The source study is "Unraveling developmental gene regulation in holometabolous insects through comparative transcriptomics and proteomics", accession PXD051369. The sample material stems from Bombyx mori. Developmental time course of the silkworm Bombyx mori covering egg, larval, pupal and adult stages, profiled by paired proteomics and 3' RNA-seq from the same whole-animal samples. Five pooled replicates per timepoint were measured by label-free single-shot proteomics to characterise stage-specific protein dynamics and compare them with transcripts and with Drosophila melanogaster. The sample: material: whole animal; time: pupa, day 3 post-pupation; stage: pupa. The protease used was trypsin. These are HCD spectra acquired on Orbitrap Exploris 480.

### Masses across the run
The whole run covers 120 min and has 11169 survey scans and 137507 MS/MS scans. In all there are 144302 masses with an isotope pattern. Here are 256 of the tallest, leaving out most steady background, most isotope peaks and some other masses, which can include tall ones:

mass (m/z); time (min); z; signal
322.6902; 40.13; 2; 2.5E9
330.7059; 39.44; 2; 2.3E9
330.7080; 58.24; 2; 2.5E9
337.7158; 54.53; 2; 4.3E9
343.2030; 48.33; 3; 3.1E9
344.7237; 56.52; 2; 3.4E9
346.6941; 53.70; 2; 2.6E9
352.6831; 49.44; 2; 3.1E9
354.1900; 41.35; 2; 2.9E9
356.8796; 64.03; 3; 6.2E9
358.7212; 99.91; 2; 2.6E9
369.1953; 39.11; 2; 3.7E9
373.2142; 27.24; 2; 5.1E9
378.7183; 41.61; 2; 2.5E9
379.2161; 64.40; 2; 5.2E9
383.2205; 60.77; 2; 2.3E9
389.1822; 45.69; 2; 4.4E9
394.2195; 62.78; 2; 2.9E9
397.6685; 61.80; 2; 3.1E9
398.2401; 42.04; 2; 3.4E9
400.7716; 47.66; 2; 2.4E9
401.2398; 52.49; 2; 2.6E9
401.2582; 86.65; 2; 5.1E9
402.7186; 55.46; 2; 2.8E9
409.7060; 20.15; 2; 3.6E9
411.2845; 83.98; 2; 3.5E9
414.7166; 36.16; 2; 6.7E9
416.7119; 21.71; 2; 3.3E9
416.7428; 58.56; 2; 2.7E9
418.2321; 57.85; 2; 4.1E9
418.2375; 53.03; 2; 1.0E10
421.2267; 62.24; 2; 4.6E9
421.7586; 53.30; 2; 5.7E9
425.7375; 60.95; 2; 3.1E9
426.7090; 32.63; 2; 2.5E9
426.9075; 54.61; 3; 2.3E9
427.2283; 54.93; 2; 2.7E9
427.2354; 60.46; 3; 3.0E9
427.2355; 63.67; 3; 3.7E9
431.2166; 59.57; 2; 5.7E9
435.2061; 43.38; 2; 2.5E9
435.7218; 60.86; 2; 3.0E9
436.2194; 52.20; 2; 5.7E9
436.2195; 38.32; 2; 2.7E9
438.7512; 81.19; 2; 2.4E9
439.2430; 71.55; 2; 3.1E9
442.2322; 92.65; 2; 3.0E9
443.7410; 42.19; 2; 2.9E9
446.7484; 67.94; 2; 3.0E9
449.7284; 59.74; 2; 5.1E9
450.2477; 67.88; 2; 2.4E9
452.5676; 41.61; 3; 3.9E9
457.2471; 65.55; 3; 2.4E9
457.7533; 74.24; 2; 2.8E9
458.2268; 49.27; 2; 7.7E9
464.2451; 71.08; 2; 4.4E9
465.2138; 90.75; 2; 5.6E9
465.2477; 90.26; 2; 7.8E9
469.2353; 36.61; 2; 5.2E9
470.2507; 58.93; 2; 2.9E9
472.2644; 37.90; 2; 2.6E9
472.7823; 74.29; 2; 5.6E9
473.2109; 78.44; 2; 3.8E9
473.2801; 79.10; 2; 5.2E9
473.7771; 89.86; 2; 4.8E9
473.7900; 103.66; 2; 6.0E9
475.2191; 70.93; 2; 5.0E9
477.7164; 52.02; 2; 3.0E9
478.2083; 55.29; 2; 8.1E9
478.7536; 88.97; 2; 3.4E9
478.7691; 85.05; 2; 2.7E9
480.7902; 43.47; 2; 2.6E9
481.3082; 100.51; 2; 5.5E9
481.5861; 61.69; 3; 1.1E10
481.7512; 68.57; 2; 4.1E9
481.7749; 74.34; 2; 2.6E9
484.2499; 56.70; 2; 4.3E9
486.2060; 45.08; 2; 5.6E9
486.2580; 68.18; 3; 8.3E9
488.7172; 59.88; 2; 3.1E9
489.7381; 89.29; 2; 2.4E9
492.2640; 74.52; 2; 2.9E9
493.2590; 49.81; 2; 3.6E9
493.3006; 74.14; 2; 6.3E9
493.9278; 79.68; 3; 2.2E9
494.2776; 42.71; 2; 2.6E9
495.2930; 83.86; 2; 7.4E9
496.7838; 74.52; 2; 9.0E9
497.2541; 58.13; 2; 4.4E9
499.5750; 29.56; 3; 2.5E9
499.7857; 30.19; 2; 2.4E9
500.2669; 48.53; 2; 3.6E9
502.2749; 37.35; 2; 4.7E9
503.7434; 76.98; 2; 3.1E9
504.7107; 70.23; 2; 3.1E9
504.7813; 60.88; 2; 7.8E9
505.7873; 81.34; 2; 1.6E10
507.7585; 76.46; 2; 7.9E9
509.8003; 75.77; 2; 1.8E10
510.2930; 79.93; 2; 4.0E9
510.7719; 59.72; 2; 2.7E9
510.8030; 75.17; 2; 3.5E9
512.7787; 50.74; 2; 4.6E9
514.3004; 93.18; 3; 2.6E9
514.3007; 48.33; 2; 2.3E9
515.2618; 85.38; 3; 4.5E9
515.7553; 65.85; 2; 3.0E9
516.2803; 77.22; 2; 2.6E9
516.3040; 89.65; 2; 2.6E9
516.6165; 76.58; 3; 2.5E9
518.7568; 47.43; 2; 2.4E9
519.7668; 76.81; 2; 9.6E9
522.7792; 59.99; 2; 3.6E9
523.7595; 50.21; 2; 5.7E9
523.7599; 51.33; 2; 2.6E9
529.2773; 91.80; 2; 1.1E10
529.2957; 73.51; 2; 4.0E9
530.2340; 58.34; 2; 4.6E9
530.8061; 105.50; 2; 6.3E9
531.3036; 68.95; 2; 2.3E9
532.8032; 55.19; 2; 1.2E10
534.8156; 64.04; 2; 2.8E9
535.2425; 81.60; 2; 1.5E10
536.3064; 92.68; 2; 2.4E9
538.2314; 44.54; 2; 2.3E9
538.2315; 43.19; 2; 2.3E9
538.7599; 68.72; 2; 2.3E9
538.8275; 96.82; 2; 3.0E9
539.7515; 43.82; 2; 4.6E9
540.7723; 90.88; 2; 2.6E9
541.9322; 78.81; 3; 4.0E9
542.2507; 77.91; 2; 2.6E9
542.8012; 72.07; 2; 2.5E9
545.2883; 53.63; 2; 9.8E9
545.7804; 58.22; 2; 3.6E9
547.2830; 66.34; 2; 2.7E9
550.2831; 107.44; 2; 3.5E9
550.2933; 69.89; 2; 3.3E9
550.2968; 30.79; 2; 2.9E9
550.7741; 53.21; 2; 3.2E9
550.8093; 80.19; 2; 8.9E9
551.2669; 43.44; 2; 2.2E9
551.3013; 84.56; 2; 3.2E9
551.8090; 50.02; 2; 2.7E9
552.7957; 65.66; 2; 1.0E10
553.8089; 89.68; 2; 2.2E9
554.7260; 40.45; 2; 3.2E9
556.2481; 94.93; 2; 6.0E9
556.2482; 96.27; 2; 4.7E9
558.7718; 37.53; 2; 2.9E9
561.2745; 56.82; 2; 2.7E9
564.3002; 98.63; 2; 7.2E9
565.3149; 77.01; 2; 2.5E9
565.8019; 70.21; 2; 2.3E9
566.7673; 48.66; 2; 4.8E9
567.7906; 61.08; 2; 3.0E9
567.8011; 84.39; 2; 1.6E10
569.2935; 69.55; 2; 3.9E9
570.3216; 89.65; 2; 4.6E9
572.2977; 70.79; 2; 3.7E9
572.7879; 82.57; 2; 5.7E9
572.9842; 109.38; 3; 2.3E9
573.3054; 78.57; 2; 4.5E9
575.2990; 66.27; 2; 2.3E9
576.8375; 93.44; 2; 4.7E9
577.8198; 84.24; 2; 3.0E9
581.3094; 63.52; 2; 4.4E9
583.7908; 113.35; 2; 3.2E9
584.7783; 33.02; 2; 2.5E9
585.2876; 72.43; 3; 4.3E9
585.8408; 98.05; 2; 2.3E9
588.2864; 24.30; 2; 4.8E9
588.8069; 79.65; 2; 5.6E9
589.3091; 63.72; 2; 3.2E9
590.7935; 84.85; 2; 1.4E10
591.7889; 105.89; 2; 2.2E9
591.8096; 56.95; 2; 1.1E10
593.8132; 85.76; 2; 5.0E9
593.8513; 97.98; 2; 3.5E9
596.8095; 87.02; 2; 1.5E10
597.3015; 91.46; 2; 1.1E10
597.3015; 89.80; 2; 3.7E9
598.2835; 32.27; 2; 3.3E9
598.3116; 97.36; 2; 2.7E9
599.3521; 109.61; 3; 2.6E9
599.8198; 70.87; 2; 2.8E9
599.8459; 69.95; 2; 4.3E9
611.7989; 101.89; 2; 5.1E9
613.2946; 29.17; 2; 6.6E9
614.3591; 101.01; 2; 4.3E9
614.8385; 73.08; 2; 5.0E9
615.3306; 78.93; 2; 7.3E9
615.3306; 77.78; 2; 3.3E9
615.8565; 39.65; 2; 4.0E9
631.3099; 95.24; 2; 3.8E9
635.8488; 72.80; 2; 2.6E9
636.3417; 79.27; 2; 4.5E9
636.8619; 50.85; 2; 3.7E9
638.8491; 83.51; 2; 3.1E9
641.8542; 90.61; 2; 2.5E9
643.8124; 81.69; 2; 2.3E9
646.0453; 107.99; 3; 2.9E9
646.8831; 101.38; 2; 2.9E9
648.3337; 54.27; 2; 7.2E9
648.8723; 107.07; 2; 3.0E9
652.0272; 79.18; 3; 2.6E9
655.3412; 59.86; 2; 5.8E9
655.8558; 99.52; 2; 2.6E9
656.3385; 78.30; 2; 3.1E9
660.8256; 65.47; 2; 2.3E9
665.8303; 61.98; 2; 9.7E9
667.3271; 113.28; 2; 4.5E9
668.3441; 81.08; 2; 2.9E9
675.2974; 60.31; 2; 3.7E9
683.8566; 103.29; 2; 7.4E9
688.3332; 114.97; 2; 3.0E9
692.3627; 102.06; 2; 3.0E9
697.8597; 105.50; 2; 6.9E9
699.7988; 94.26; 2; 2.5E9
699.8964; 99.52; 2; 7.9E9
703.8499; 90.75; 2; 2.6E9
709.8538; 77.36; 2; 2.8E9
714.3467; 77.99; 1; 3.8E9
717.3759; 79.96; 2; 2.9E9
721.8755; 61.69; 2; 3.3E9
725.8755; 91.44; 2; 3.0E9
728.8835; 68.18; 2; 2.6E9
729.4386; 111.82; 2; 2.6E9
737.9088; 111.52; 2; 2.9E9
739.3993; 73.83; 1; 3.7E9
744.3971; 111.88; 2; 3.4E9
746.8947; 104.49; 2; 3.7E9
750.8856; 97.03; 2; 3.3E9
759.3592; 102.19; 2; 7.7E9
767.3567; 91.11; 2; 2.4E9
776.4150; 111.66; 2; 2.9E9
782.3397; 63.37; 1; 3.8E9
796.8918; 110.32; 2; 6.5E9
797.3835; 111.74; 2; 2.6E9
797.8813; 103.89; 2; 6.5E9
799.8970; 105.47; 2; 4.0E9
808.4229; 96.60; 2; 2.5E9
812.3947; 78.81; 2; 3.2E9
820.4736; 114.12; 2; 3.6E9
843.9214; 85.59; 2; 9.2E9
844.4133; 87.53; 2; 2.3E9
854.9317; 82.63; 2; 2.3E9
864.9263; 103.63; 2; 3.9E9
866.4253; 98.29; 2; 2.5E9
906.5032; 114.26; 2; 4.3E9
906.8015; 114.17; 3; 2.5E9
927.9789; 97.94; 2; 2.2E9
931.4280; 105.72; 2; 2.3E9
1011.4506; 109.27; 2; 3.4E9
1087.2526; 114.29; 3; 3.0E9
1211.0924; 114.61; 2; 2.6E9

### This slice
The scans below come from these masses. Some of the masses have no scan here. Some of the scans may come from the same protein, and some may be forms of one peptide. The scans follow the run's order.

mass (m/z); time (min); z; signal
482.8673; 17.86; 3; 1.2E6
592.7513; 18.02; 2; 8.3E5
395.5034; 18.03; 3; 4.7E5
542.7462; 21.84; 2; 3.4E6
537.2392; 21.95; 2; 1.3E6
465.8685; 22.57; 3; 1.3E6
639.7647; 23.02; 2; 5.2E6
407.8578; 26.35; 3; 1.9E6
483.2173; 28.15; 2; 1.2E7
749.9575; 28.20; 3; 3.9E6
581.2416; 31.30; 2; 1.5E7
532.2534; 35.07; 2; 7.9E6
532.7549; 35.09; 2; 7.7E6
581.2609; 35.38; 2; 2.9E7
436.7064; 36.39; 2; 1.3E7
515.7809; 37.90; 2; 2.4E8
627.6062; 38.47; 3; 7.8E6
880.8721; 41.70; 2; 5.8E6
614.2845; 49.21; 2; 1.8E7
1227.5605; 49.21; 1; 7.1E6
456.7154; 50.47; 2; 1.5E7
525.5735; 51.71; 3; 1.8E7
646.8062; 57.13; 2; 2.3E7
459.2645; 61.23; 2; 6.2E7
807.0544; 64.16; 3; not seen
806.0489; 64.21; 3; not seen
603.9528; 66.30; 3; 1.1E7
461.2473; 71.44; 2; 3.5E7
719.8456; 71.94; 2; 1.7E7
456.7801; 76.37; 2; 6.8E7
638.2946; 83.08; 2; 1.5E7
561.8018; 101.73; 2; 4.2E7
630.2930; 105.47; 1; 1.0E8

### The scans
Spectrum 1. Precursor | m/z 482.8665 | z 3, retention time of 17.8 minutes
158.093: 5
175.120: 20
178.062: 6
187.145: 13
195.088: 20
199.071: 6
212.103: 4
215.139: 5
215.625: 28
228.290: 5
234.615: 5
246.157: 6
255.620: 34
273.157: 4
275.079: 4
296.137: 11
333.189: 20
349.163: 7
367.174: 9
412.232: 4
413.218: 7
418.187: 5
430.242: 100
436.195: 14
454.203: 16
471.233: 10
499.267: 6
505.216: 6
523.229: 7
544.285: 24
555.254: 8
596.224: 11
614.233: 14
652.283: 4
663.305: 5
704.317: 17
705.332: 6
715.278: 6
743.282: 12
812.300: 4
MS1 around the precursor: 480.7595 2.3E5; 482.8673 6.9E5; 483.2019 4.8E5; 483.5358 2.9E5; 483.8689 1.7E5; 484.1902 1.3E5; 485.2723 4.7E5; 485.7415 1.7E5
Best match: GHTASC[Carbamidomethyl]EC[Carbamidomethyl]NPSAR (prob. 0.99)
Explained peaks: 158.09 [y1-NH3] | 175.12 [y1] | 195.09 [b2] | 212.10 [int. NP] | 215.63 [y4++] | 246.16 [y2] | 275.08 [int. C[Carbamidomethyl]N] | 296.14 [b3] | 333.19 [y3] | 349.16 [b4-H2O] | 367.17 [b4] | 412.23 [y4-H2O] | 413.22 [y4-NH3] | 430.24 [y4] | 436.20 [b5-H2O] | 454.20 [b5] | 544.29 [y5] | 596.22 [b6-H2O] | 614.23 [b6] | 704.32 [y6] | 743.28 [b7]

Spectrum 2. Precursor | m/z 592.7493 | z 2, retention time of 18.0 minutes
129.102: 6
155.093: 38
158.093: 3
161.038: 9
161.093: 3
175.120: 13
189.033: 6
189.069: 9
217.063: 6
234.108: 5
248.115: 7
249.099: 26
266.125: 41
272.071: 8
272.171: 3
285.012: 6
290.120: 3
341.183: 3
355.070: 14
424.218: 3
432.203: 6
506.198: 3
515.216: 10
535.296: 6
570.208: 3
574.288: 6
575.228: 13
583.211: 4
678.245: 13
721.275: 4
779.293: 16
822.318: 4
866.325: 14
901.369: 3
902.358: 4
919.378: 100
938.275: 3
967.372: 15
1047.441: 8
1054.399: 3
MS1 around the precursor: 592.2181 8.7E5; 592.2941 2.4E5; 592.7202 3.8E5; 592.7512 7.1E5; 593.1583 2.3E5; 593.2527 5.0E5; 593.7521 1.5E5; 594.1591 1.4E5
Best match: HQPTC[Carbamidomethyl]EC[Carbamidomethyl]PR (prob. 0.99)
Explained peaks: 158.09 [y1-NH3] | 175.12 [y1] | 248.12 [b2-H2O] | 249.10 [b2-NH3] | 266.13 [b2] | 272.17 [y2] | 432.20 [y3] | 515.22 [y8-H2O++] | 721.28 [y5] | 822.32 [y6] | 901.37 [y7-H2O] | 902.36 [y7-NH3] | 919.38 [y7] | 1047.44 [y8]

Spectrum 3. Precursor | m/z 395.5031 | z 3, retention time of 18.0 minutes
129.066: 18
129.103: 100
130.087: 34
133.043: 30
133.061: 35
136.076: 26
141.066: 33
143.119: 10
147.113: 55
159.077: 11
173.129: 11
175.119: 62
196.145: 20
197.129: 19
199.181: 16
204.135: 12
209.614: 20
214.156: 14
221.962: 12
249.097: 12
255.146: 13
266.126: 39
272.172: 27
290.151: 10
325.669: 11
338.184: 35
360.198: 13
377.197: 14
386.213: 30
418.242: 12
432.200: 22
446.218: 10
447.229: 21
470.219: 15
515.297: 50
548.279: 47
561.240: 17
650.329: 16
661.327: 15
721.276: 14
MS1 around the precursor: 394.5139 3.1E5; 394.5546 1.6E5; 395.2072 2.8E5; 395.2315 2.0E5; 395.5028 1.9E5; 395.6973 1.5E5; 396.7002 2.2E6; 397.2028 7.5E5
The same neutral mass as scan 2, at another charge and at about the same time. Recurring here: scan 2's b2, y1, y2, y3 and y5.
Best match: HQPTC[Carbamidomethyl]EC[Carbamidomethyl]PR (prob. 0.99)
Explained peaks: 133.04 [immonium C(cam)] | 175.12 [y1] | 249.10 [b2-NH3] | 255.15 [y2-NH3] | 266.13 [b2] | 272.17 [y2] | 432.20 [y3] | 446.22 [b4-H2O] | 561.24 [y4] | 721.28 [y5]

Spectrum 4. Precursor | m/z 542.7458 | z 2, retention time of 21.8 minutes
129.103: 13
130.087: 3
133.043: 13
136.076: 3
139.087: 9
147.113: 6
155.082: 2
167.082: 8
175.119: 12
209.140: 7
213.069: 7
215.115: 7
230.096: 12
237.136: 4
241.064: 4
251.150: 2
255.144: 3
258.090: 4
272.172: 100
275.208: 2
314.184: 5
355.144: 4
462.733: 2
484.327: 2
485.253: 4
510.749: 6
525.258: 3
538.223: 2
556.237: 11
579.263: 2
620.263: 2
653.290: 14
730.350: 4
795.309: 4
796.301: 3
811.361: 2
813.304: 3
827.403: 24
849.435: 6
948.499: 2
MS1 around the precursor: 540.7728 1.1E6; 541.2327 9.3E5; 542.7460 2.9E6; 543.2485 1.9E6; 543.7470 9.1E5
Best match: C[Carbamidomethyl]PPGTQGDPR (prob. 0.99)
Explained peaks: 133.04 [a1] | 155.08 [int. PG] | 175.12 [y1] | 230.10 [a2] | 255.14 [y2-NH3] | 258.09 [b2] | 272.17 [y2] | 355.14 [b3] | 462.73 [y9++] | 556.24 [int. PGTQGD] | 730.35 [y7] | 795.31 [b8-H2O] | 796.30 [b8-NH3] | 827.40 [y8]

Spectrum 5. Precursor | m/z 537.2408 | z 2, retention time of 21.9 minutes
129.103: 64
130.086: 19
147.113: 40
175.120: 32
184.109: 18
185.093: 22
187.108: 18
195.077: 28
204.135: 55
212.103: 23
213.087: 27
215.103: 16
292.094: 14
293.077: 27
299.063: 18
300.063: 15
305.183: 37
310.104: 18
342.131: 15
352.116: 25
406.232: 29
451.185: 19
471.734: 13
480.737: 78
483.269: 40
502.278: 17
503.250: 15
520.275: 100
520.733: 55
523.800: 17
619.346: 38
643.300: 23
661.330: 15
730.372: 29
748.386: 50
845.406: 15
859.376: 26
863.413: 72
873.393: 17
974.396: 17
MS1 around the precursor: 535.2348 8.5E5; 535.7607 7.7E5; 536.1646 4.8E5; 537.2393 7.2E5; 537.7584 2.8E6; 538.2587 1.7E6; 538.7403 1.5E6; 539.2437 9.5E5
Best match: VDSEC[Carbamidomethyl]PPNR (prob. 0.90)
Explained peaks: 175.12 [y1] | 187.11 [a2] | 215.10 [b2] | 483.27 [y4] | 643.30 [y5] | 859.38 [y7] | 974.40 [y8]

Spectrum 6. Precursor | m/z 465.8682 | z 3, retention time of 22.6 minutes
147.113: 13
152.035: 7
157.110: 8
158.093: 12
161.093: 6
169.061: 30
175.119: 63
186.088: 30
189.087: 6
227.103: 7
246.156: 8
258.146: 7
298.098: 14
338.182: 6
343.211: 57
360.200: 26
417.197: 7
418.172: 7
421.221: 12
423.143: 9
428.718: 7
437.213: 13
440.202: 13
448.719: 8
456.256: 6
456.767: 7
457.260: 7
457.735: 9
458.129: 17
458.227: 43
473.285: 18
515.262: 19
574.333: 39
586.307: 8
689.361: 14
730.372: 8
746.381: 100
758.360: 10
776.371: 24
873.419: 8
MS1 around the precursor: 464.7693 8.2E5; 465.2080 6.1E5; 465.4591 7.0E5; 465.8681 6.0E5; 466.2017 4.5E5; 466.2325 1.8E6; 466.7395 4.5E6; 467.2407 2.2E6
Best match: C[Carbamidomethyl]HC[Carbamidomethyl]PPGTAGDPAR (prob. 0.95)
Explained peaks: 157.11 [y1-H2O] | 158.09 [y1-NH3] | 175.12 [y1] | 246.16 [y2] | 298.10 [b2] | 343.21 [y3] | 458.13 [b3] | 515.26 [y5]
Probably co-isolated: GQGDTINAR/2 at m/z 466.23, with 186.09 [b2] | 360.20 [y3] | 473.29 [y4] | 574.33 [y5] | 689.36 [y6] | 746.38 [y7]

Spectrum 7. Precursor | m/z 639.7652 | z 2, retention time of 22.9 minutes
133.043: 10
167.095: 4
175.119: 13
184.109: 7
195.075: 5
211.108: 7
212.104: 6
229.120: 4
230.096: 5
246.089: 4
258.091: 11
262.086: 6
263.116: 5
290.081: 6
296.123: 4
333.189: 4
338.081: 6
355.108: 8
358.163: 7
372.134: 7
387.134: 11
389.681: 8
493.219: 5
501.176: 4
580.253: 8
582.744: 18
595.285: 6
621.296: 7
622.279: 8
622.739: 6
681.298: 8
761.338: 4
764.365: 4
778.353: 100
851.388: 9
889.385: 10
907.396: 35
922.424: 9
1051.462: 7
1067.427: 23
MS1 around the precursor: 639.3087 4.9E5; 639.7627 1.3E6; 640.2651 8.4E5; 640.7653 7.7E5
Best match: NPC[Carbamidomethyl]EPTSC[Carbamidomethyl]GTR (prob. 0.99)
Explained peaks: 133.04 [immonium C(cam)] | 175.12 [y1] | 184.11 [a2] | 195.08 [b2-NH3] | 212.10 [b2] | 230.10 [int. PC[Carbamidomethyl]-CO] | 258.09 [int. PC[Carbamidomethyl]] | 262.09 [int. C[Carbamidomethyl]E-CO] | 290.08 [int. C[Carbamidomethyl]E] | 333.19 [y3] | 355.11 [b3-NH3] | 372.13 [b3] | 387.13 [int. PC[Carbamidomethyl]E] | 389.68 [y7++] | 493.22 [y4] | 501.18 [b4] | 580.25 [y5] | 582.74 [y10++] | 681.30 [y6] | 778.35 [y7] | 889.39 [y8-H2O] | 907.40 [y8] | 1067.43 [y9]

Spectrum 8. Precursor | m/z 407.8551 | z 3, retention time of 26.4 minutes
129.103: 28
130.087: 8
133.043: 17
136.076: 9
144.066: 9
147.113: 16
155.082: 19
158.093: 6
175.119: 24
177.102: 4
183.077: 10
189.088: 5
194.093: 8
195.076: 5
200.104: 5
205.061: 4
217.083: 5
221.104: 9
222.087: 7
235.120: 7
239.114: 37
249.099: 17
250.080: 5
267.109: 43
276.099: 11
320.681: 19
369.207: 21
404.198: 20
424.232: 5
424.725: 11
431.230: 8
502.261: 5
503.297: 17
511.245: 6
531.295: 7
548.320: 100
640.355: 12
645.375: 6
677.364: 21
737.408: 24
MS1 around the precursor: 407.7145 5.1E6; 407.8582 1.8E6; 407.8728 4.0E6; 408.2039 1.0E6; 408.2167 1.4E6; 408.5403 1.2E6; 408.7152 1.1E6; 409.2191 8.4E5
Best match: EAC[Carbamidomethyl]SELKPC[Carbamidomethyl]K (prob. 0.90)
Explained peaks: 129.10 [y1-H2O] | 130.09 [y1-NH3] | 133.04 [immonium C(cam)] | 147.11 [y1] | 183.08 [b2-H2O] | 404.20 [y3] | 431.23 [y7++] | 511.25 [y8++] | 645.38 [y5]

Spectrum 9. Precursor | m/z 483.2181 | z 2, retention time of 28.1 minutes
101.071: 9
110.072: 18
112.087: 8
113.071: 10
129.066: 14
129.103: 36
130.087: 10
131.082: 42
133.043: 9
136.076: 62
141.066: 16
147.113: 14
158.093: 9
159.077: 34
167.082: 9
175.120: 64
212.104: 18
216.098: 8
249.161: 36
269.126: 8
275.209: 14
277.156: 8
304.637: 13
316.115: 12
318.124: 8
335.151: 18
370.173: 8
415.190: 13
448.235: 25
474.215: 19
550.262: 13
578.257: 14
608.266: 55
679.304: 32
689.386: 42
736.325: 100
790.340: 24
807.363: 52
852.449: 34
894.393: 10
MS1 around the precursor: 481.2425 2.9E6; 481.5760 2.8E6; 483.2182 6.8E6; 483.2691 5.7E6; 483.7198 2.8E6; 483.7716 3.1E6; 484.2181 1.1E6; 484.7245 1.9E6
Best match: ASAGAC[Carbamidomethyl]IC[Carbamidomethyl]R (prob. 0.99)
Explained peaks: 101.07 [int. AG-CO] | 112.09 [immonium R-NH3] | 129.07 [int. AG] | 131.08 [a2] | 133.04 [immonium C(cam)] | 141.07 [b2-H2O] | 158.09 [y1-NH3] | 159.08 [b2] | 175.12 [y1] | 212.10 [b3-H2O] | 216.10 [int. SAG] | 269.13 [b4-H2O] | 304.64 [y4++] | 318.12 [y2-NH3] | 335.15 [y2] | 448.24 [y3] | 474.22 [precursor-H2O++] | 608.27 [y4] | 679.30 [y5] | 736.33 [y6] | 790.34 [y7-NH3] | 807.36 [y7] | 894.39 [y8]

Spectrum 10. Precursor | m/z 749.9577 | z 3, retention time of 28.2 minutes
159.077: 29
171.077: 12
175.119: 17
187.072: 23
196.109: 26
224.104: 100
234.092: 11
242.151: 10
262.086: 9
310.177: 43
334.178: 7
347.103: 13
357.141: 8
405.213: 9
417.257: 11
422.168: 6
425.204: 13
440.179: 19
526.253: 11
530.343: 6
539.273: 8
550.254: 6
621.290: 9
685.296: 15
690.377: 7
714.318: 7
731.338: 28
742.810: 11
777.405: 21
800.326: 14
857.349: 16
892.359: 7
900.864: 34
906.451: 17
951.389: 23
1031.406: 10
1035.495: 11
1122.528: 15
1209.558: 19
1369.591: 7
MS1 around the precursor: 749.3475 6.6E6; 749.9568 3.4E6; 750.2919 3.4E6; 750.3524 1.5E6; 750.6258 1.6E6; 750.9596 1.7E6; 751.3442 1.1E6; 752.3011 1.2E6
Best match: GEC[Carbamidomethyl]TSNDDC[Carbamidomethyl]SSEESC[Carbamidomethyl]INKR (prob. 0.99)
Explained peaks: 159.08 [a2] | 175.12 [y1] | 187.07 [b2] | 234.09 [int. C[Carbamidomethyl]T-CO] | 262.09 [int. C[Carbamidomethyl]T] | 347.10 [b3] | 417.26 [y3] | 530.34 [y4] | 685.30 [y11++] | 690.38 [y5] | 742.81 [y12++] | 777.41 [y6] | 800.33 [y13++] | 857.35 [y14++] | 892.36 [y15-NH3++] | 900.86 [y15++] | 906.45 [y7] | 951.39 [y16++] | 1031.41 [y17++] | 1035.50 [y8] | 1122.53 [y9] | 1209.56 [y10] | 1369.59 [y11]

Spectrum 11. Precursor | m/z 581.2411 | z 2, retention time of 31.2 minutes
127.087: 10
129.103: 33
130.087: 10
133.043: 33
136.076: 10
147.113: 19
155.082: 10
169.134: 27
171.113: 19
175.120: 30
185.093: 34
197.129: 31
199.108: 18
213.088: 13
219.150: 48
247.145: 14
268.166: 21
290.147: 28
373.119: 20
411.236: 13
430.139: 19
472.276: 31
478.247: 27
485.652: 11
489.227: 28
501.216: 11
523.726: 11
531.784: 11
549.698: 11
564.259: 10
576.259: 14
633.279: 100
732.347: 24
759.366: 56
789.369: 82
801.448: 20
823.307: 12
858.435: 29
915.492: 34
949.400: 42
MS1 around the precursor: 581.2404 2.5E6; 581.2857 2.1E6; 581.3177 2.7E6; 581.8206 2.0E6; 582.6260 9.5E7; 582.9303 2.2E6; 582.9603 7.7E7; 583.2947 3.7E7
Best match: DPC[Carbamidomethyl]GVGSPC[Carbamidomethyl]GR (prob. 0.99)
Explained peaks: 133.04 [immonium C(cam)] | 175.12 [y1] | 185.09 [a2] | 213.09 [b2] | 373.12 [b3] | 430.14 [b4] | 489.23 [y4] | 523.73 [y10++] | 576.26 [y5] | 633.28 [y6] | 732.35 [y7] | 789.37 [y8] | 949.40 [y9]

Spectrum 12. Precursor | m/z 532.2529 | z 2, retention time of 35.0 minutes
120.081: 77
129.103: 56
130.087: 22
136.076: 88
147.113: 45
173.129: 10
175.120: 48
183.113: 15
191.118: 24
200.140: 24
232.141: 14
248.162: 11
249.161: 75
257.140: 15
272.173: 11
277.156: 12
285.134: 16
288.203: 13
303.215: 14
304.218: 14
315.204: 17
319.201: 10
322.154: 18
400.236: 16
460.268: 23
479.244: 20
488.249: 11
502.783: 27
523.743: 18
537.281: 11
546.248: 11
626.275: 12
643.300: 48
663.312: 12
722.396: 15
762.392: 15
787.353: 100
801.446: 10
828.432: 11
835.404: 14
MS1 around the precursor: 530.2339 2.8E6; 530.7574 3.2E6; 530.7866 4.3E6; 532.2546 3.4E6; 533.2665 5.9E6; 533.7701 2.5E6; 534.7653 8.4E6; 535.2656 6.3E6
Best match: YIGSPPNC[Carbamidomethyl]R (prob. 0.35); else YLGSPPNC[Carbamidomethyl]R (prob. 0.35)
Leucine and isoleucine cannot be told apart here.
Explained peaks, taking the likeliest candidate: 136.08 [immonium Y] | 175.12 [y1] | 249.16 [a2] | 277.16 [b2] | 322.15 [y5++] | 523.74 [precursor-NH3++] | 546.25 [y4] | 626.28 [y5-NH3] | 643.30 [y5] | 787.35 [y7]

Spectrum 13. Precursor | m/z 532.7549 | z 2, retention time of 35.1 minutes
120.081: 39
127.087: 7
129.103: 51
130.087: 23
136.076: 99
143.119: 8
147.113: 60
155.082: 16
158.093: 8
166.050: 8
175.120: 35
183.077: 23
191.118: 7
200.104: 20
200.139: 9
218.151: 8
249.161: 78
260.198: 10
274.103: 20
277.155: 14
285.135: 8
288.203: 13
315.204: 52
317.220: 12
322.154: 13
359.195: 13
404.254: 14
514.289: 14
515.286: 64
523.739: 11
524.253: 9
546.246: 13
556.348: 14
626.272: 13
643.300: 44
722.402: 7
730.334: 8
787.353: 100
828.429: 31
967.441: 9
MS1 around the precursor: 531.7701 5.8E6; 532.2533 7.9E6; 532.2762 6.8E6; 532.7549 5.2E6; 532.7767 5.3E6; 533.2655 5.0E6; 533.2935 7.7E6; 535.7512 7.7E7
Best match: YIGSPPNC[Carbamidomethyl]R isolated at M+1 (prob. 0.50); else YLGSPPNC[Carbamidomethyl]R isolated at M+1 (prob. 0.50)
Leucine and isoleucine cannot be told apart here.
Explained peaks, taking the likeliest candidate: 136.08 [immonium Y] | 158.09 [y1-NH3] | 175.12 [y1] | 249.16 [a2] | 277.16 [b2] | 322.15 [y5++] | 523.74 [precursor-NH3++] | 546.25 [y4] | 626.27 [y5-NH3] | 643.30 [y5] | 730.33 [y6] | 787.35 [y7]

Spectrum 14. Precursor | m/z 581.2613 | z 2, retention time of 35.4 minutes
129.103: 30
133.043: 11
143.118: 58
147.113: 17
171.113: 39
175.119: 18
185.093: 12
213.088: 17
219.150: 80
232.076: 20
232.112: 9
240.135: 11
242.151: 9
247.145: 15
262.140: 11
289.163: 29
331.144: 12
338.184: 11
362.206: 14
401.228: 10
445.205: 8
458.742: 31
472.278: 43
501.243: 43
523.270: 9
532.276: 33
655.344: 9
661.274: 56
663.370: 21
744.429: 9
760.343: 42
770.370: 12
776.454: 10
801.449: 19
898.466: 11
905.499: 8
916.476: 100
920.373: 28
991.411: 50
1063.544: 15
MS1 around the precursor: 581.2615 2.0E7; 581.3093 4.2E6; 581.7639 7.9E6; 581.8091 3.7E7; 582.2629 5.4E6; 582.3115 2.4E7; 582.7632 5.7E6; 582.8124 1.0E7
Best match: AVAC[Carbamidomethyl]VC[Carbamidomethyl]PDGGR (prob. 0.99)
Explained peaks: 133.04 [immonium C(cam)] | 143.12 [a2] | 171.11 [b2] | 175.12 [y1] | 242.15 [b3] | 289.16 [y3] | 331.14 [y6++] | 760.34 [y7] | 920.37 [y8] | 991.41 [y9]

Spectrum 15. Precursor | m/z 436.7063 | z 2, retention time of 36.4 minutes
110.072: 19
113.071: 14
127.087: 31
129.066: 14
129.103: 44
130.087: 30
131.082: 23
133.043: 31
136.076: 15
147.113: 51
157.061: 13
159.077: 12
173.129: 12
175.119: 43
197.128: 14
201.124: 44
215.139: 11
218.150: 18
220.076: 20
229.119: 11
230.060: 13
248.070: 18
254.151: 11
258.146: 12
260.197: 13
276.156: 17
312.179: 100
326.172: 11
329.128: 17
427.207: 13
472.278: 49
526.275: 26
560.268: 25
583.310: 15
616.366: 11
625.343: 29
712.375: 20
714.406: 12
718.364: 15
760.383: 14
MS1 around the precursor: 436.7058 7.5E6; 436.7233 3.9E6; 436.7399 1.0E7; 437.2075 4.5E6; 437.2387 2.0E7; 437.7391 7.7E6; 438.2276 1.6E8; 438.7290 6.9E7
Best match: C[Carbamidomethyl]SVVDHR (prob. 0.99)
Explained peaks: 110.07 [immonium H] | 133.04 [a1] | 175.12 [y1] | 220.08 [a2] | 230.06 [b2-H2O] | 248.07 [b2] | 312.18 [y2] | 329.13 [b3-H2O] | 427.21 [y3] | 526.28 [y4] | 625.34 [y5] | 712.38 [y6]

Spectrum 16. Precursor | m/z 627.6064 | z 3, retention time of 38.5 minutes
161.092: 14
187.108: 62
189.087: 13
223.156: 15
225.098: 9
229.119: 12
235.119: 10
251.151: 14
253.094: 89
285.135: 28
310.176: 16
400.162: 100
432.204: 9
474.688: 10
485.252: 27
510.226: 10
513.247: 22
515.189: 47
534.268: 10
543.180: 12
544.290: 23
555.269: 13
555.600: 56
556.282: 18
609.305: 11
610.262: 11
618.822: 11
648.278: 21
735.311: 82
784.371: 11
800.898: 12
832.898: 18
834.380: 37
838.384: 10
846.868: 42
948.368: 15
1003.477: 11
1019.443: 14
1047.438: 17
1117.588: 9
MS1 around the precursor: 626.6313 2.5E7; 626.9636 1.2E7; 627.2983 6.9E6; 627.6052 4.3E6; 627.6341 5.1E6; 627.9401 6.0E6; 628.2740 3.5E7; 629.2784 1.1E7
Best match: STGC[Carbamidomethyl]RPEC[Carbamidomethyl]VVSSEC[Carbamidomethyl]PR (prob. 0.90)
Explained peaks: 161.09 [a2] | 189.09 [b2] | 432.20 [y3] | 474.69 [b8++] | 648.28 [y5] | 735.31 [y6] | 834.38 [y7] | 846.87 [y14++] | 948.37 [b8] | 1019.44 [a9] | 1047.44 [b9]

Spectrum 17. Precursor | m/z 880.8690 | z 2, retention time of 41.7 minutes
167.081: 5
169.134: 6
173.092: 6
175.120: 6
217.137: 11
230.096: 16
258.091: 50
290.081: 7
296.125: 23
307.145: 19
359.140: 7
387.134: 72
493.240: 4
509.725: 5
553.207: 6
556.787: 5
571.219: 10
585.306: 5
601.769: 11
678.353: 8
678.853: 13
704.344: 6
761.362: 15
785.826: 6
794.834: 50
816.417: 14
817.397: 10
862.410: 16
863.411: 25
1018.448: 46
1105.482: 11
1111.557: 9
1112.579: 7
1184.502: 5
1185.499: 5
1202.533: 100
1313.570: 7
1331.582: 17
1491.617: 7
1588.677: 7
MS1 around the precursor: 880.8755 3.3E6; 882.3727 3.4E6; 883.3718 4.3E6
Best match: TAPC[Carbamidomethyl]EPSPC[Carbamidomethyl]GPNSVC[Carbamidomethyl]K (prob. 0.90)
Explained peaks: 173.09 [b2] | 230.10 [int. PC[Carbamidomethyl]-CO] | 258.09 [int. PC[Carbamidomethyl]] | 290.08 [int. C[Carbamidomethyl]E] | 307.15 [y2] | 387.13 [int. PC[Carbamidomethyl]E] | 493.24 [y4] | 509.73 [y9++] | 571.22 [int. PC[Carbamidomethyl]EPS] | 601.77 [y11++] | 704.34 [y6] | 761.36 [y7] | 785.83 [y14-H2O++] | 794.83 [y14++] | 1018.45 [y9] | 1105.48 [y10] | 1185.50 [y11-NH3] | 1202.53 [y11] | 1313.57 [y12-H2O] | 1331.58 [y12] | 1491.62 [y13] | 1588.68 [y14]

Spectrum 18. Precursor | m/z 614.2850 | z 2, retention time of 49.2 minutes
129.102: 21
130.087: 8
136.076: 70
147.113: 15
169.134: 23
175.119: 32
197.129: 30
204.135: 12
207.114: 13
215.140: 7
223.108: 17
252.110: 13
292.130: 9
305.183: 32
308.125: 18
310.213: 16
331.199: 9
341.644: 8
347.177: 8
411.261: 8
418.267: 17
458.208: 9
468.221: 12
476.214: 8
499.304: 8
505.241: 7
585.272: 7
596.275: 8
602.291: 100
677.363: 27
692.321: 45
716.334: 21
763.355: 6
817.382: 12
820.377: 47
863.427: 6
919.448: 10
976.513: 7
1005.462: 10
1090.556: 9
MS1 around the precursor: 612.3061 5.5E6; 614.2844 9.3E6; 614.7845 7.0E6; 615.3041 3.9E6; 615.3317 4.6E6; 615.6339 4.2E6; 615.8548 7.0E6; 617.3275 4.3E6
Best match: SGYVGAPPYC[Carbamidomethyl]R isolated at M+1 (prob. 0.99)
Explained peaks: 136.08 [immonium Y] | 175.12 [y1] | 308.13 [b3] | 692.32 [y5] | 763.36 [y6] | 820.38 [y7] | 919.45 [y8]

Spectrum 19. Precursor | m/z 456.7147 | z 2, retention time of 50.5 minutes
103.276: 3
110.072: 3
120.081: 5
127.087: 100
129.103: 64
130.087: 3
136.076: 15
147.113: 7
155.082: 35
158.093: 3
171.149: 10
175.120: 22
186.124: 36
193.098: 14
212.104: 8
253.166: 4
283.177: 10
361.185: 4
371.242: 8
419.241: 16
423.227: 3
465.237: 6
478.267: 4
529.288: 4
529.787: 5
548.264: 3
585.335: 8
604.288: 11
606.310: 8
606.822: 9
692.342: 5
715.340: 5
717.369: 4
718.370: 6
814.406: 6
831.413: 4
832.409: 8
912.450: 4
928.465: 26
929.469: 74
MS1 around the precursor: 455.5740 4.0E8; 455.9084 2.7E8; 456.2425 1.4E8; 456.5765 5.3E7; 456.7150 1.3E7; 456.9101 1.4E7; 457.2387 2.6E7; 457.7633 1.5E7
Best match: GYTGDPFR (prob. 0.45)
Explained peaks: 120.08 [immonium F] | 136.08 [immonium Y] | 158.09 [y1-NH3] | 175.12 [y1] | 193.10 [a2] | 419.24 [y3] | 692.34 [y6]

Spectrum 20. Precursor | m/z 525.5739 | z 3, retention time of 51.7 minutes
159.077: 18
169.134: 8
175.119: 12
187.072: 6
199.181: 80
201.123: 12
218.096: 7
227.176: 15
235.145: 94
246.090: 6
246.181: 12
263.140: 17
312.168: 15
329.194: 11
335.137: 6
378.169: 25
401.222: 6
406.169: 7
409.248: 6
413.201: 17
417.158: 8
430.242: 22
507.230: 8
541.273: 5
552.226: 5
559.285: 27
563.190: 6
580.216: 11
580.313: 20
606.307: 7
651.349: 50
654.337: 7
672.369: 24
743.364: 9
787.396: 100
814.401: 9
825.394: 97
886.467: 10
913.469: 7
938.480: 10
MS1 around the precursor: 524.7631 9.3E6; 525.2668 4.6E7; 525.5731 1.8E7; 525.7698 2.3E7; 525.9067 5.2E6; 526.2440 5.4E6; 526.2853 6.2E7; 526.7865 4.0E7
Best match: DASC[Carbamidomethyl]EVVAHVATC[Carbamidomethyl]R (prob. 0.90)
Explained peaks: 159.08 [a2] | 175.12 [y1] | 187.07 [b2] | 606.31 [y5] | 743.36 [y6] | 814.40 [y7] | 913.47 [y8]
Probably co-isolated: YVDIETPGR/2 at m/z 525.27, with 263.14 [b2] | 329.19 [y3] | 378.17 [b3] | 430.24 [y4] | 559.29 [y5] | 672.37 [y6] | 787.40 [y7] | 886.47 [y8]

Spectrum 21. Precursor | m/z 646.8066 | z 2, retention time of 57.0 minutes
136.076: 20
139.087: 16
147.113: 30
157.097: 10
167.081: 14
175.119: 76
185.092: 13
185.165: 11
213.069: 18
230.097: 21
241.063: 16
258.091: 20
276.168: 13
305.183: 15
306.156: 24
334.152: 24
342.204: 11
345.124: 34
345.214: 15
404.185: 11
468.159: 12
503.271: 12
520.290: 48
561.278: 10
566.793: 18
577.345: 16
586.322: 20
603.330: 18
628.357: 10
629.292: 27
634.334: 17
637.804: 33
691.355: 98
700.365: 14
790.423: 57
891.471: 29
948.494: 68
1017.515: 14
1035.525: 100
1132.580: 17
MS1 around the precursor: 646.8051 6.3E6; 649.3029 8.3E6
Best match: C[Carbamidomethyl]PSGTVGNPFTR (prob. 0.99)
Explained peaks: 157.10 [int. VG] | 167.08 [int. PS-H2O] | 175.12 [y1] | 185.09 [int. PS] | 230.10 [a2] | 258.09 [b2] | 276.17 [y2] | 345.12 [b3] | 520.29 [y4] | 566.79 [y11++] | 634.33 [y5] | 637.80 [precursor-H2O++] | 691.36 [y6] | 790.42 [y7] | 891.47 [y8] | 948.49 [y9] | 1017.52 [y10-H2O] | 1035.53 [y10] | 1132.58 [y11]

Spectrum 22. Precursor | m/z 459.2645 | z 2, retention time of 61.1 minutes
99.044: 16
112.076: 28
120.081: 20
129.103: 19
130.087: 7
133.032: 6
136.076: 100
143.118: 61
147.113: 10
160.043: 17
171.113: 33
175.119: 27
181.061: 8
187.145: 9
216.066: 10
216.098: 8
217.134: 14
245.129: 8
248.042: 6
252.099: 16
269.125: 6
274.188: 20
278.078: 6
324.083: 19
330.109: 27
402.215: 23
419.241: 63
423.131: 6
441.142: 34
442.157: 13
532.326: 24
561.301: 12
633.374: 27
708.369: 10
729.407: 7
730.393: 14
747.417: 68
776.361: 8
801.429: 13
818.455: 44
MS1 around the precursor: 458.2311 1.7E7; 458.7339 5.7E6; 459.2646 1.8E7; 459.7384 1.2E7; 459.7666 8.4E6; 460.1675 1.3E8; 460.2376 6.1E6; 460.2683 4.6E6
Best match: VANTLPFR (prob. 0.99)
Explained peaks: 120.08 [immonium F] | 143.12 [a2] | 171.11 [b2] | 175.12 [y1] | 216.10 [int. NT] | 217.13 [int. PF-CO] | 245.13 [int. PF] | 402.22 [y3-NH3] | 419.24 [y3] | 532.33 [y4] | 633.37 [y5] | 729.41 [y6-H2O] | 730.39 [y6-NH3] | 747.42 [y6] | 801.43 [y7-NH3] | 818.46 [y7]

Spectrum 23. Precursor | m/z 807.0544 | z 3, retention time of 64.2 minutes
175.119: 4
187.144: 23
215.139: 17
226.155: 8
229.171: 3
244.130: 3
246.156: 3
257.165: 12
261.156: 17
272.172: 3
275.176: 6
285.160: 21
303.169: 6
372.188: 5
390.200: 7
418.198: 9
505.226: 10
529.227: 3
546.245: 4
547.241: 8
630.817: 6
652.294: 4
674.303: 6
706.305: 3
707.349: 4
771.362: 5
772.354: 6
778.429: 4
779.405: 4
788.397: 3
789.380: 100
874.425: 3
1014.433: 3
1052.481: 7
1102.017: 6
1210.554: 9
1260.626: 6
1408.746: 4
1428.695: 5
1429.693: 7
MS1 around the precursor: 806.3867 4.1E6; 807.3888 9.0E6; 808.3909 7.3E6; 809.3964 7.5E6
Best match: TLVC[Carbamidomethyl]EC[Carbamidomethyl]PKPLTGDASLQC[Carbamidomethyl]NPR isolated at M+3 (prob. 0.90)
Explained peaks: 175.12 [y1] | 187.14 [a2] | 215.14 [b2] | 272.17 [y2] | 546.25 [y4] | 674.30 [y5] | 874.43 [y7] | 1428.70 [y13] | 1429.69 [y13 isotope]

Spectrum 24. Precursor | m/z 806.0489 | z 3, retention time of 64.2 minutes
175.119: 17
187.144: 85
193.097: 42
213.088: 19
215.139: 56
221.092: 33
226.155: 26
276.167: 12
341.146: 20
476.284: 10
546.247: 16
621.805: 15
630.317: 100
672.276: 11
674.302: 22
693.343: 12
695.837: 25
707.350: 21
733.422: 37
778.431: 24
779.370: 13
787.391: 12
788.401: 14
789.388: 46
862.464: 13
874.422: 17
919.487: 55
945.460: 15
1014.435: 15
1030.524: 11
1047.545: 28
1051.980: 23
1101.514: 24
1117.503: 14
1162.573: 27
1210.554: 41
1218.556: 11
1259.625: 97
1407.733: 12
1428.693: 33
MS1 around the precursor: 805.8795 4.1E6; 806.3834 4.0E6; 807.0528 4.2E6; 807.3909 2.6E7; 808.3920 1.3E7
Best match: TLVC[Carbamidomethyl]EC[Carbamidomethyl]PKPLTGDASLQC[Carbamidomethyl]NPR (prob. 0.90)
Explained peaks: 175.12 [y1] | 187.14 [a2] | 215.14 [b2] | 546.25 [y4] | 674.30 [y5] | 787.39 [y6] | 874.42 [y7] | 945.46 [y8] | 1051.98 [y18++] | 1101.51 [y19++] | 1117.50 [y10] | 1218.56 [y11] | 1428.69 [y13]
Probably co-isolated: GYMPDQGEGSLTVTR/2 at m/z 805.88, with 221.09 [b2] | 276.17 [y2] | 476.28 [y4] | 733.42 [y7] | 862.46 [y8] | 919.49 [y9] | 1047.55 [y10] | 1162.57 [y11] | 1259.63 [y12]

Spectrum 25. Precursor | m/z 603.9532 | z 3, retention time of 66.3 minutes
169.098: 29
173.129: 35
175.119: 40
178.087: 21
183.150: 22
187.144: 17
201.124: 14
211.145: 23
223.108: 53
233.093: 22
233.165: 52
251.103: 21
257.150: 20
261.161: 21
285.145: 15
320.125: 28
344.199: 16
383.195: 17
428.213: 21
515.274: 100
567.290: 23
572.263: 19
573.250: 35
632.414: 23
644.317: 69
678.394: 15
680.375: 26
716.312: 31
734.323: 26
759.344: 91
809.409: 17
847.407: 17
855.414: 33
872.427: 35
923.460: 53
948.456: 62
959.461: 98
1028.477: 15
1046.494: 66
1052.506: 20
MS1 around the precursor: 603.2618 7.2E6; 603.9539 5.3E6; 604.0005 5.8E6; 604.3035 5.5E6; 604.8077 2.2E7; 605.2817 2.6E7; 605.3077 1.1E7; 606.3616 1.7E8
Best match: C[Carbamidomethyl]PPAFPIGDPSVHC[Carbamidomethyl]QK (prob. 0.90)
Explained peaks: 428.21 [y7++] | 572.26 [y4] | 573.25 [b5] | 759.34 [b14-H2O++] | 855.41 [y7]

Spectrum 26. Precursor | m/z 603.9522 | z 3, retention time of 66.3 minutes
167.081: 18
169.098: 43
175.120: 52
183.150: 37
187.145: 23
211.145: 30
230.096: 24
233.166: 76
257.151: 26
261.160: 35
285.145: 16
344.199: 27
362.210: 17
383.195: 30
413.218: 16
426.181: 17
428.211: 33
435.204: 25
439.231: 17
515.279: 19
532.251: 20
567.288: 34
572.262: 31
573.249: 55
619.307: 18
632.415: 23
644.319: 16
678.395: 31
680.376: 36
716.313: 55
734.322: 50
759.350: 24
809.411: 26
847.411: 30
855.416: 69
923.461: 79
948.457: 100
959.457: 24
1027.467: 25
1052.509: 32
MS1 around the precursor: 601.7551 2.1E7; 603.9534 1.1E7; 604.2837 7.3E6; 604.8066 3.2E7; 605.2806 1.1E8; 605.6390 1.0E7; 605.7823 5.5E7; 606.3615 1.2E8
The same precursor as scan 25 and at about the same time. The peaks in common include that scan's b5, y4, y7 and y7++.
Best match: C[Carbamidomethyl]PPAFPIGDPSVHC[Carbamidomethyl]QK (prob. 0.90)
Explained peaks: 230.10 [a2] | 383.20 [int. PIGD] | 413.22 [int. PPAF] | 426.18 [b4] | 428.21 [y7++] | 435.20 [y3] | 572.26 [y4] | 573.25 [b5] | 619.31 [y11++] | 855.42 [y7] | 1027.47 [y9]

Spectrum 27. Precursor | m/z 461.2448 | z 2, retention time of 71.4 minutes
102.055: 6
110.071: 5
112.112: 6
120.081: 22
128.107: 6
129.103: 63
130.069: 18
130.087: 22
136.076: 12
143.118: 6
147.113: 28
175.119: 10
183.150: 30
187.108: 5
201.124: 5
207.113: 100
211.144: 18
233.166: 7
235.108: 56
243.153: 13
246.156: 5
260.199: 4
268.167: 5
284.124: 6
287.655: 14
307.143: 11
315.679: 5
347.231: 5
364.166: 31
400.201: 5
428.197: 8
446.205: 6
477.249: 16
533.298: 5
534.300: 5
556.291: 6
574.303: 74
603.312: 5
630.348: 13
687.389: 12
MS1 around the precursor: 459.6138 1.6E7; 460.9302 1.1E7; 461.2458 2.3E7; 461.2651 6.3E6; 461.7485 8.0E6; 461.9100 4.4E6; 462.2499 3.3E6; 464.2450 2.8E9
Best match: SFIPLGC[Carbamidomethyl]K (prob. 0.90)
Explained peaks: 120.08 [immonium F] | 129.10 [y1-H2O] | 130.09 [y1-NH3] | 147.11 [y1] | 183.15 [int. IP-CO] | 207.11 [a2] | 211.14 [int. IP] | 235.11 [b2] | 268.17 [int. PLG] | 287.66 [y5++] | 307.14 [y2] | 364.17 [y3] | 428.20 [int. PLGC[Carbamidomethyl]] | 477.25 [y4] | 574.30 [y5] | 687.39 [y6]

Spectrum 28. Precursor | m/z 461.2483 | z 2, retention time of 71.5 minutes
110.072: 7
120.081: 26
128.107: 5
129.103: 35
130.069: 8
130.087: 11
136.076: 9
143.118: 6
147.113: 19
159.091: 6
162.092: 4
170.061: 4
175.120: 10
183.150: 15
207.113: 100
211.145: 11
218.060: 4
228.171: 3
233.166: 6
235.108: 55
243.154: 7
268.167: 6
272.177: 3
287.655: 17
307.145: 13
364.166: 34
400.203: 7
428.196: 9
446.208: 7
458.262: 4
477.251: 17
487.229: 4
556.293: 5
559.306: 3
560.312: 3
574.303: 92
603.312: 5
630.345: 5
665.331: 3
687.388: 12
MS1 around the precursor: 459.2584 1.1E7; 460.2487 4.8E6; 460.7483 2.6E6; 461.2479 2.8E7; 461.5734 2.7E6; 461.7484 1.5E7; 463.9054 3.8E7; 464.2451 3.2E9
The same precursor as scan 27 and at about the same time. Recurring here: that scan's b2, y1, y2, y3, y4, y5, y5++ and y6.
Best match: SFIPLGC[Carbamidomethyl]K (prob. 0.99)
Explained peaks: 120.08 [immonium F] | 129.10 [y1-H2O] | 130.09 [y1-NH3] | 147.11 [y1] | 183.15 [int. IP-CO] | 207.11 [a2] | 211.15 [int. IP] | 218.06 [int. GC[Carbamidomethyl]] | 235.11 [b2] | 268.17 [int. PLG] | 287.66 [y5++] | 307.15 [y2] | 364.17 [y3] | 428.20 [int. PLGC[Carbamidomethyl]] | 477.25 [y4] | 574.30 [y5] | 687.39 [y6]

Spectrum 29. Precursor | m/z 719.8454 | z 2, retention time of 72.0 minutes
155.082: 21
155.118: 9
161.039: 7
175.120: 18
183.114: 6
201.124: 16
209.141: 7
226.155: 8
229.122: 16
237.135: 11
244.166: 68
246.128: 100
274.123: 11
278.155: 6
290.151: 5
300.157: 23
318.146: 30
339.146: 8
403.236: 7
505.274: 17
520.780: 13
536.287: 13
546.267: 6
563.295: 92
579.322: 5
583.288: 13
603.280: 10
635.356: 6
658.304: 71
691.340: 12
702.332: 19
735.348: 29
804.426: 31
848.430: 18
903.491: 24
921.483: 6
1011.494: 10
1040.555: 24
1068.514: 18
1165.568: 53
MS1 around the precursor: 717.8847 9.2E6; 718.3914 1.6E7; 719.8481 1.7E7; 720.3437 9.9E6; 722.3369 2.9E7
Best match: C[Carbamidomethyl]IPGYIGDPYQR (prob. 0.99)
Explained peaks: 155.08 [int. PG] | 175.12 [y1] | 246.13 [a2] | 274.12 [b2] | 318.15 [int. PGY] | 546.27 [y4-NH3] | 563.30 [y4] | 583.29 [y10++] | 603.28 [int. PGYIGD] | 735.35 [y6] | 848.43 [y7] | 1011.49 [y8] | 1068.51 [y9] | 1165.57 [y10]
Probably co-isolated: DIAVHVLADGVSSR/2 at m/z 719.89, with 300.16 [b3] | 505.27 [y5] | 536.29 [b5] | 635.36 [b6] | 691.34 [y7] | 804.43 [y8] | 903.49 [y9] | 1040.56 [y10]

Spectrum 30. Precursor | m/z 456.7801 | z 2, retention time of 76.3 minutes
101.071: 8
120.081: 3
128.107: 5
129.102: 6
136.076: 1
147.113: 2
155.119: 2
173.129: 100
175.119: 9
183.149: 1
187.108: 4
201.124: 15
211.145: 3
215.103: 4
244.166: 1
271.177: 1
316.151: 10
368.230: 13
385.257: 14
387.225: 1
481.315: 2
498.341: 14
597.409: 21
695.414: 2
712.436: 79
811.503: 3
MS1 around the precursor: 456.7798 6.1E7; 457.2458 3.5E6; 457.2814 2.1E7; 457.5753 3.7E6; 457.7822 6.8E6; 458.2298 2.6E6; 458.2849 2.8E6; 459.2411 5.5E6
Best match: TVDVLPLR (prob. 0.99)
Explained peaks: 173.13 [a2] | 175.12 [y1] | 183.15 [int. LP-CO] | 187.11 [int. VD-CO] | 201.12 [b2] | 211.15 [int. LP] | 215.10 [int. VD] | 271.18 [y2-NH3] | 316.15 [b3] | 368.23 [y3-NH3] | 385.26 [y3] | 481.32 [y4-NH3] | 498.34 [y4] | 597.41 [y5] | 695.41 [y6-NH3] | 712.44 [y6] | 811.50 [y7]

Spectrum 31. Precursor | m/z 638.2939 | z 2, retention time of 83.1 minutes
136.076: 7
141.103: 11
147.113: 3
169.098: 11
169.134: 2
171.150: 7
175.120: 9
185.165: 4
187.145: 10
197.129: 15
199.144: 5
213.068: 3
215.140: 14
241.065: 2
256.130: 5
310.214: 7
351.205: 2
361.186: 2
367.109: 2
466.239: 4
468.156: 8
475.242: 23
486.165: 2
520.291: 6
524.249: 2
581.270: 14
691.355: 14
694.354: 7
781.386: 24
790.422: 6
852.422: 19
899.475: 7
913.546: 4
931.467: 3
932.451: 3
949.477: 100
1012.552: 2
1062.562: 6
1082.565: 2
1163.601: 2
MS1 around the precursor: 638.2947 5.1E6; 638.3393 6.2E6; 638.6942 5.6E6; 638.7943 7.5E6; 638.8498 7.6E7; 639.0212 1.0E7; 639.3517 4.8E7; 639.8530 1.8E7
Best match: C[Pyro-carbamidomethyl]PSGTVGNPFTR (prob. 0.40)
Explained peaks: 175.12 [y1] | 213.07 [a2] | 241.07 [b2] | 367.11 [b4-H2O] | 466.24 [y9-NH3++] | 468.16 [b5-H2O] | 486.17 [b5] | 520.29 [y4] | 691.36 [y6] | 790.42 [y7] | 931.47 [y9-NH3]

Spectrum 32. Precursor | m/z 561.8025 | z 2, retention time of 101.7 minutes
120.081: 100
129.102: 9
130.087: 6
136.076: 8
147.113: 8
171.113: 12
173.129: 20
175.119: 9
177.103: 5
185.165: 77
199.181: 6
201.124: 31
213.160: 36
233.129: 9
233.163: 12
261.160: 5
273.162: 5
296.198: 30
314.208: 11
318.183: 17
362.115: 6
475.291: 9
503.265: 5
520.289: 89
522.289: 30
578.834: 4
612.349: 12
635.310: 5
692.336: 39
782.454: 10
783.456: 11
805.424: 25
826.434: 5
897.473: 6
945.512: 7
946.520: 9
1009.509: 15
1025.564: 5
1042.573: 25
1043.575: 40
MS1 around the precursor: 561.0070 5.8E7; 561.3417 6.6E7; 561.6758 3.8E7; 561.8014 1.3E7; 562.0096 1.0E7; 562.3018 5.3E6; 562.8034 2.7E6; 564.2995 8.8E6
Best match: LGFLGDPFTR (prob. 0.99)
Explained peaks: 120.08 [immonium F] | 171.11 [b2] | 175.12 [y1] | 233.16 [int. FL-CO] | 261.16 [int. FL] | 318.18 [b3] | 503.27 [y4-NH3] | 520.29 [y4] | 635.31 [y5] | 692.34 [y6] | 805.42 [y7] | 1009.51 [y9]
Probably co-isolated: LVISLLPYGLHGTVAK/3 at m/z 561.01, with 147.11 [y1] | 213.16 [b2] | 475.29 [y5] | 612.35 [y6] | 782.45 [y8] | 945.51 [y9] | 1042.57 [y10]

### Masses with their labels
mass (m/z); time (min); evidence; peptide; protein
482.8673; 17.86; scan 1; GHTASC[Carbamidomethyl]EC[Carbamidomethyl]NPSAR; Dumpy (A0A8R2QU45)
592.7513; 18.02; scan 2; HQPTC[Carbamidomethyl]EC[Carbamidomethyl]PR; Dumpy (A0A8R2QU45)
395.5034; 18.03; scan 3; HQPTC[Carbamidomethyl]EC[Carbamidomethyl]PR; Dumpy (A0A8R2QU45)
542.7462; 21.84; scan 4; C[Carbamidomethyl]PPGTQGDPR; Dumpy (A0A8R2QU45)
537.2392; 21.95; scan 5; VDSEC[Carbamidomethyl]PPNR; Dumpy (A0A8R2QU45)
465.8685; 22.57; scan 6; C[Carbamidomethyl]HC[Carbamidomethyl]PPGTAGDPAR; Dumpy (A0A8R2QU45)
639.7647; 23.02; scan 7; NPC[Carbamidomethyl]EPTSC[Carbamidomethyl]GTR; Dumpy (A0A8R2QU45)
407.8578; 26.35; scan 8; EAC[Carbamidomethyl]SELKPC[Carbamidomethyl]K; Dumpy (A0A8R2QU45)
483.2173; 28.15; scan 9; ASAGAC[Carbamidomethyl]IC[Carbamidomethyl]R; Dumpy (A0A8R2QU45)
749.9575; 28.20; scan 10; GEC[Carbamidomethyl]TSNDDC[Carbamidomethyl]SSEESC[Carbamidomethyl]INKR; Dumpy (A0A8R2QU45)
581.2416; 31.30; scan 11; DPC[Carbamidomethyl]GVGSPC[Carbamidomethyl]GR; Dumpy (A0A8R2QU45)
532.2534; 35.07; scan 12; YIGSPPNC[Carbamidomethyl]R (only a guess); Dumpy (A0A8R2QU45), if the peptide is right
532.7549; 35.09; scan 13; YIGSPPNC[Carbamidomethyl]R isolated at M+1 (I or L uncertain); Dumpy (A0A8R2QU45)
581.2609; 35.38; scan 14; AVAC[Carbamidomethyl]VC[Carbamidomethyl]PDGGR; Dumpy (A0A8R2QU45)
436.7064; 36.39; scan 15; C[Carbamidomethyl]SVVDHR; Dumpy (A0A8R2QU45)
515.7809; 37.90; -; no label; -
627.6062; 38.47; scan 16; STGC[Carbamidomethyl]RPEC[Carbamidomethyl]VVSSEC[Carbamidomethyl]PR; Dumpy (A0A8R2QU45)
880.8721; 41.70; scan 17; TAPC[Carbamidomethyl]EPSPC[Carbamidomethyl]GPNSVC[Carbamidomethyl]K; Dumpy (A0A8R2QU45)
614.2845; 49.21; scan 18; SGYVGAPPYC[Carbamidomethyl]R isolated at M+1; Dumpy (A0A8R2QU45)
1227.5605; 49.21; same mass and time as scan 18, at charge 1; SGYVGAPPYC[Carbamidomethyl]R isolated at M+1; Dumpy (A0A8R2QU45)
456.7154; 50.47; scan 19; GYTGDPFR (only a guess); Dumpy (A0A8R2QU45), if the peptide is right
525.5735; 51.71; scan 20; DASC[Carbamidomethyl]EVVAHVATC[Carbamidomethyl]R; Dumpy (A0A8R2QU45)
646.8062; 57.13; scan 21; C[Carbamidomethyl]PSGTVGNPFTR; Dumpy (A0A8R2QU45)
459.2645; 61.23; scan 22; VANTLPFR; Dumpy (A0A8R2QU45)
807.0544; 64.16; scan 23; TLVC[Carbamidomethyl]EC[Carbamidomethyl]PKPLTGDASLQC[Carbamidomethyl]NPR isolated at M+3; Dumpy (A0A8R2QU45)
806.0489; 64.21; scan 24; TLVC[Carbamidomethyl]EC[Carbamidomethyl]PKPLTGDASLQC[Carbamidomethyl]NPR; Dumpy (A0A8R2QU45)
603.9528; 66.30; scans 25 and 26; C[Carbamidomethyl]PPAFPIGDPSVHC[Carbamidomethyl]QK; Dumpy (A0A8R2QU45)
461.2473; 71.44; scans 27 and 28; SFIPLGC[Carbamidomethyl]K; Dumpy (A0A8R2QU45)
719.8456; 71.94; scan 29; C[Carbamidomethyl]IPGYIGDPYQR; Dumpy (A0A8R2QU45)
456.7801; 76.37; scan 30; TVDVLPLR; Dumpy (A0A8R2QU45)
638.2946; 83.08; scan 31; C[Pyro-carbamidomethyl]PSGTVGNPFTR (only a guess); Dumpy (A0A8R2QU45), if the peptide is right
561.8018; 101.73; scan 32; LGFLGDPFTR; Dumpy (A0A8R2QU45)
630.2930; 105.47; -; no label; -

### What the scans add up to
- Scans 1, 2, 3, 4, 5, 6, 7, 8, 9, 10, 11, 13, 14, 15, 16, 17, 18, 20, 21, 22, 23, 24, 25, 26, 27, 28, 29, 30 and 32: 25 peptides of Dumpy (692894, A0A8R2QU45). These scans cover residues 10268-10274, 12210-12218, 13687-13695, 15515-15524, 17728-17743, 18289-18297, 18375-18385, 18589-18604, 18849-18861, 18909-18917, 18955-18965, 18970-19017, 19105-19117, 19143-19177, 19230-19241, 19286-19304, 19447-19454, 19554-19565, 19617-19632 and 19660-19669 of its 20696 residues. Scans 12, 19 and 31 may belong here too.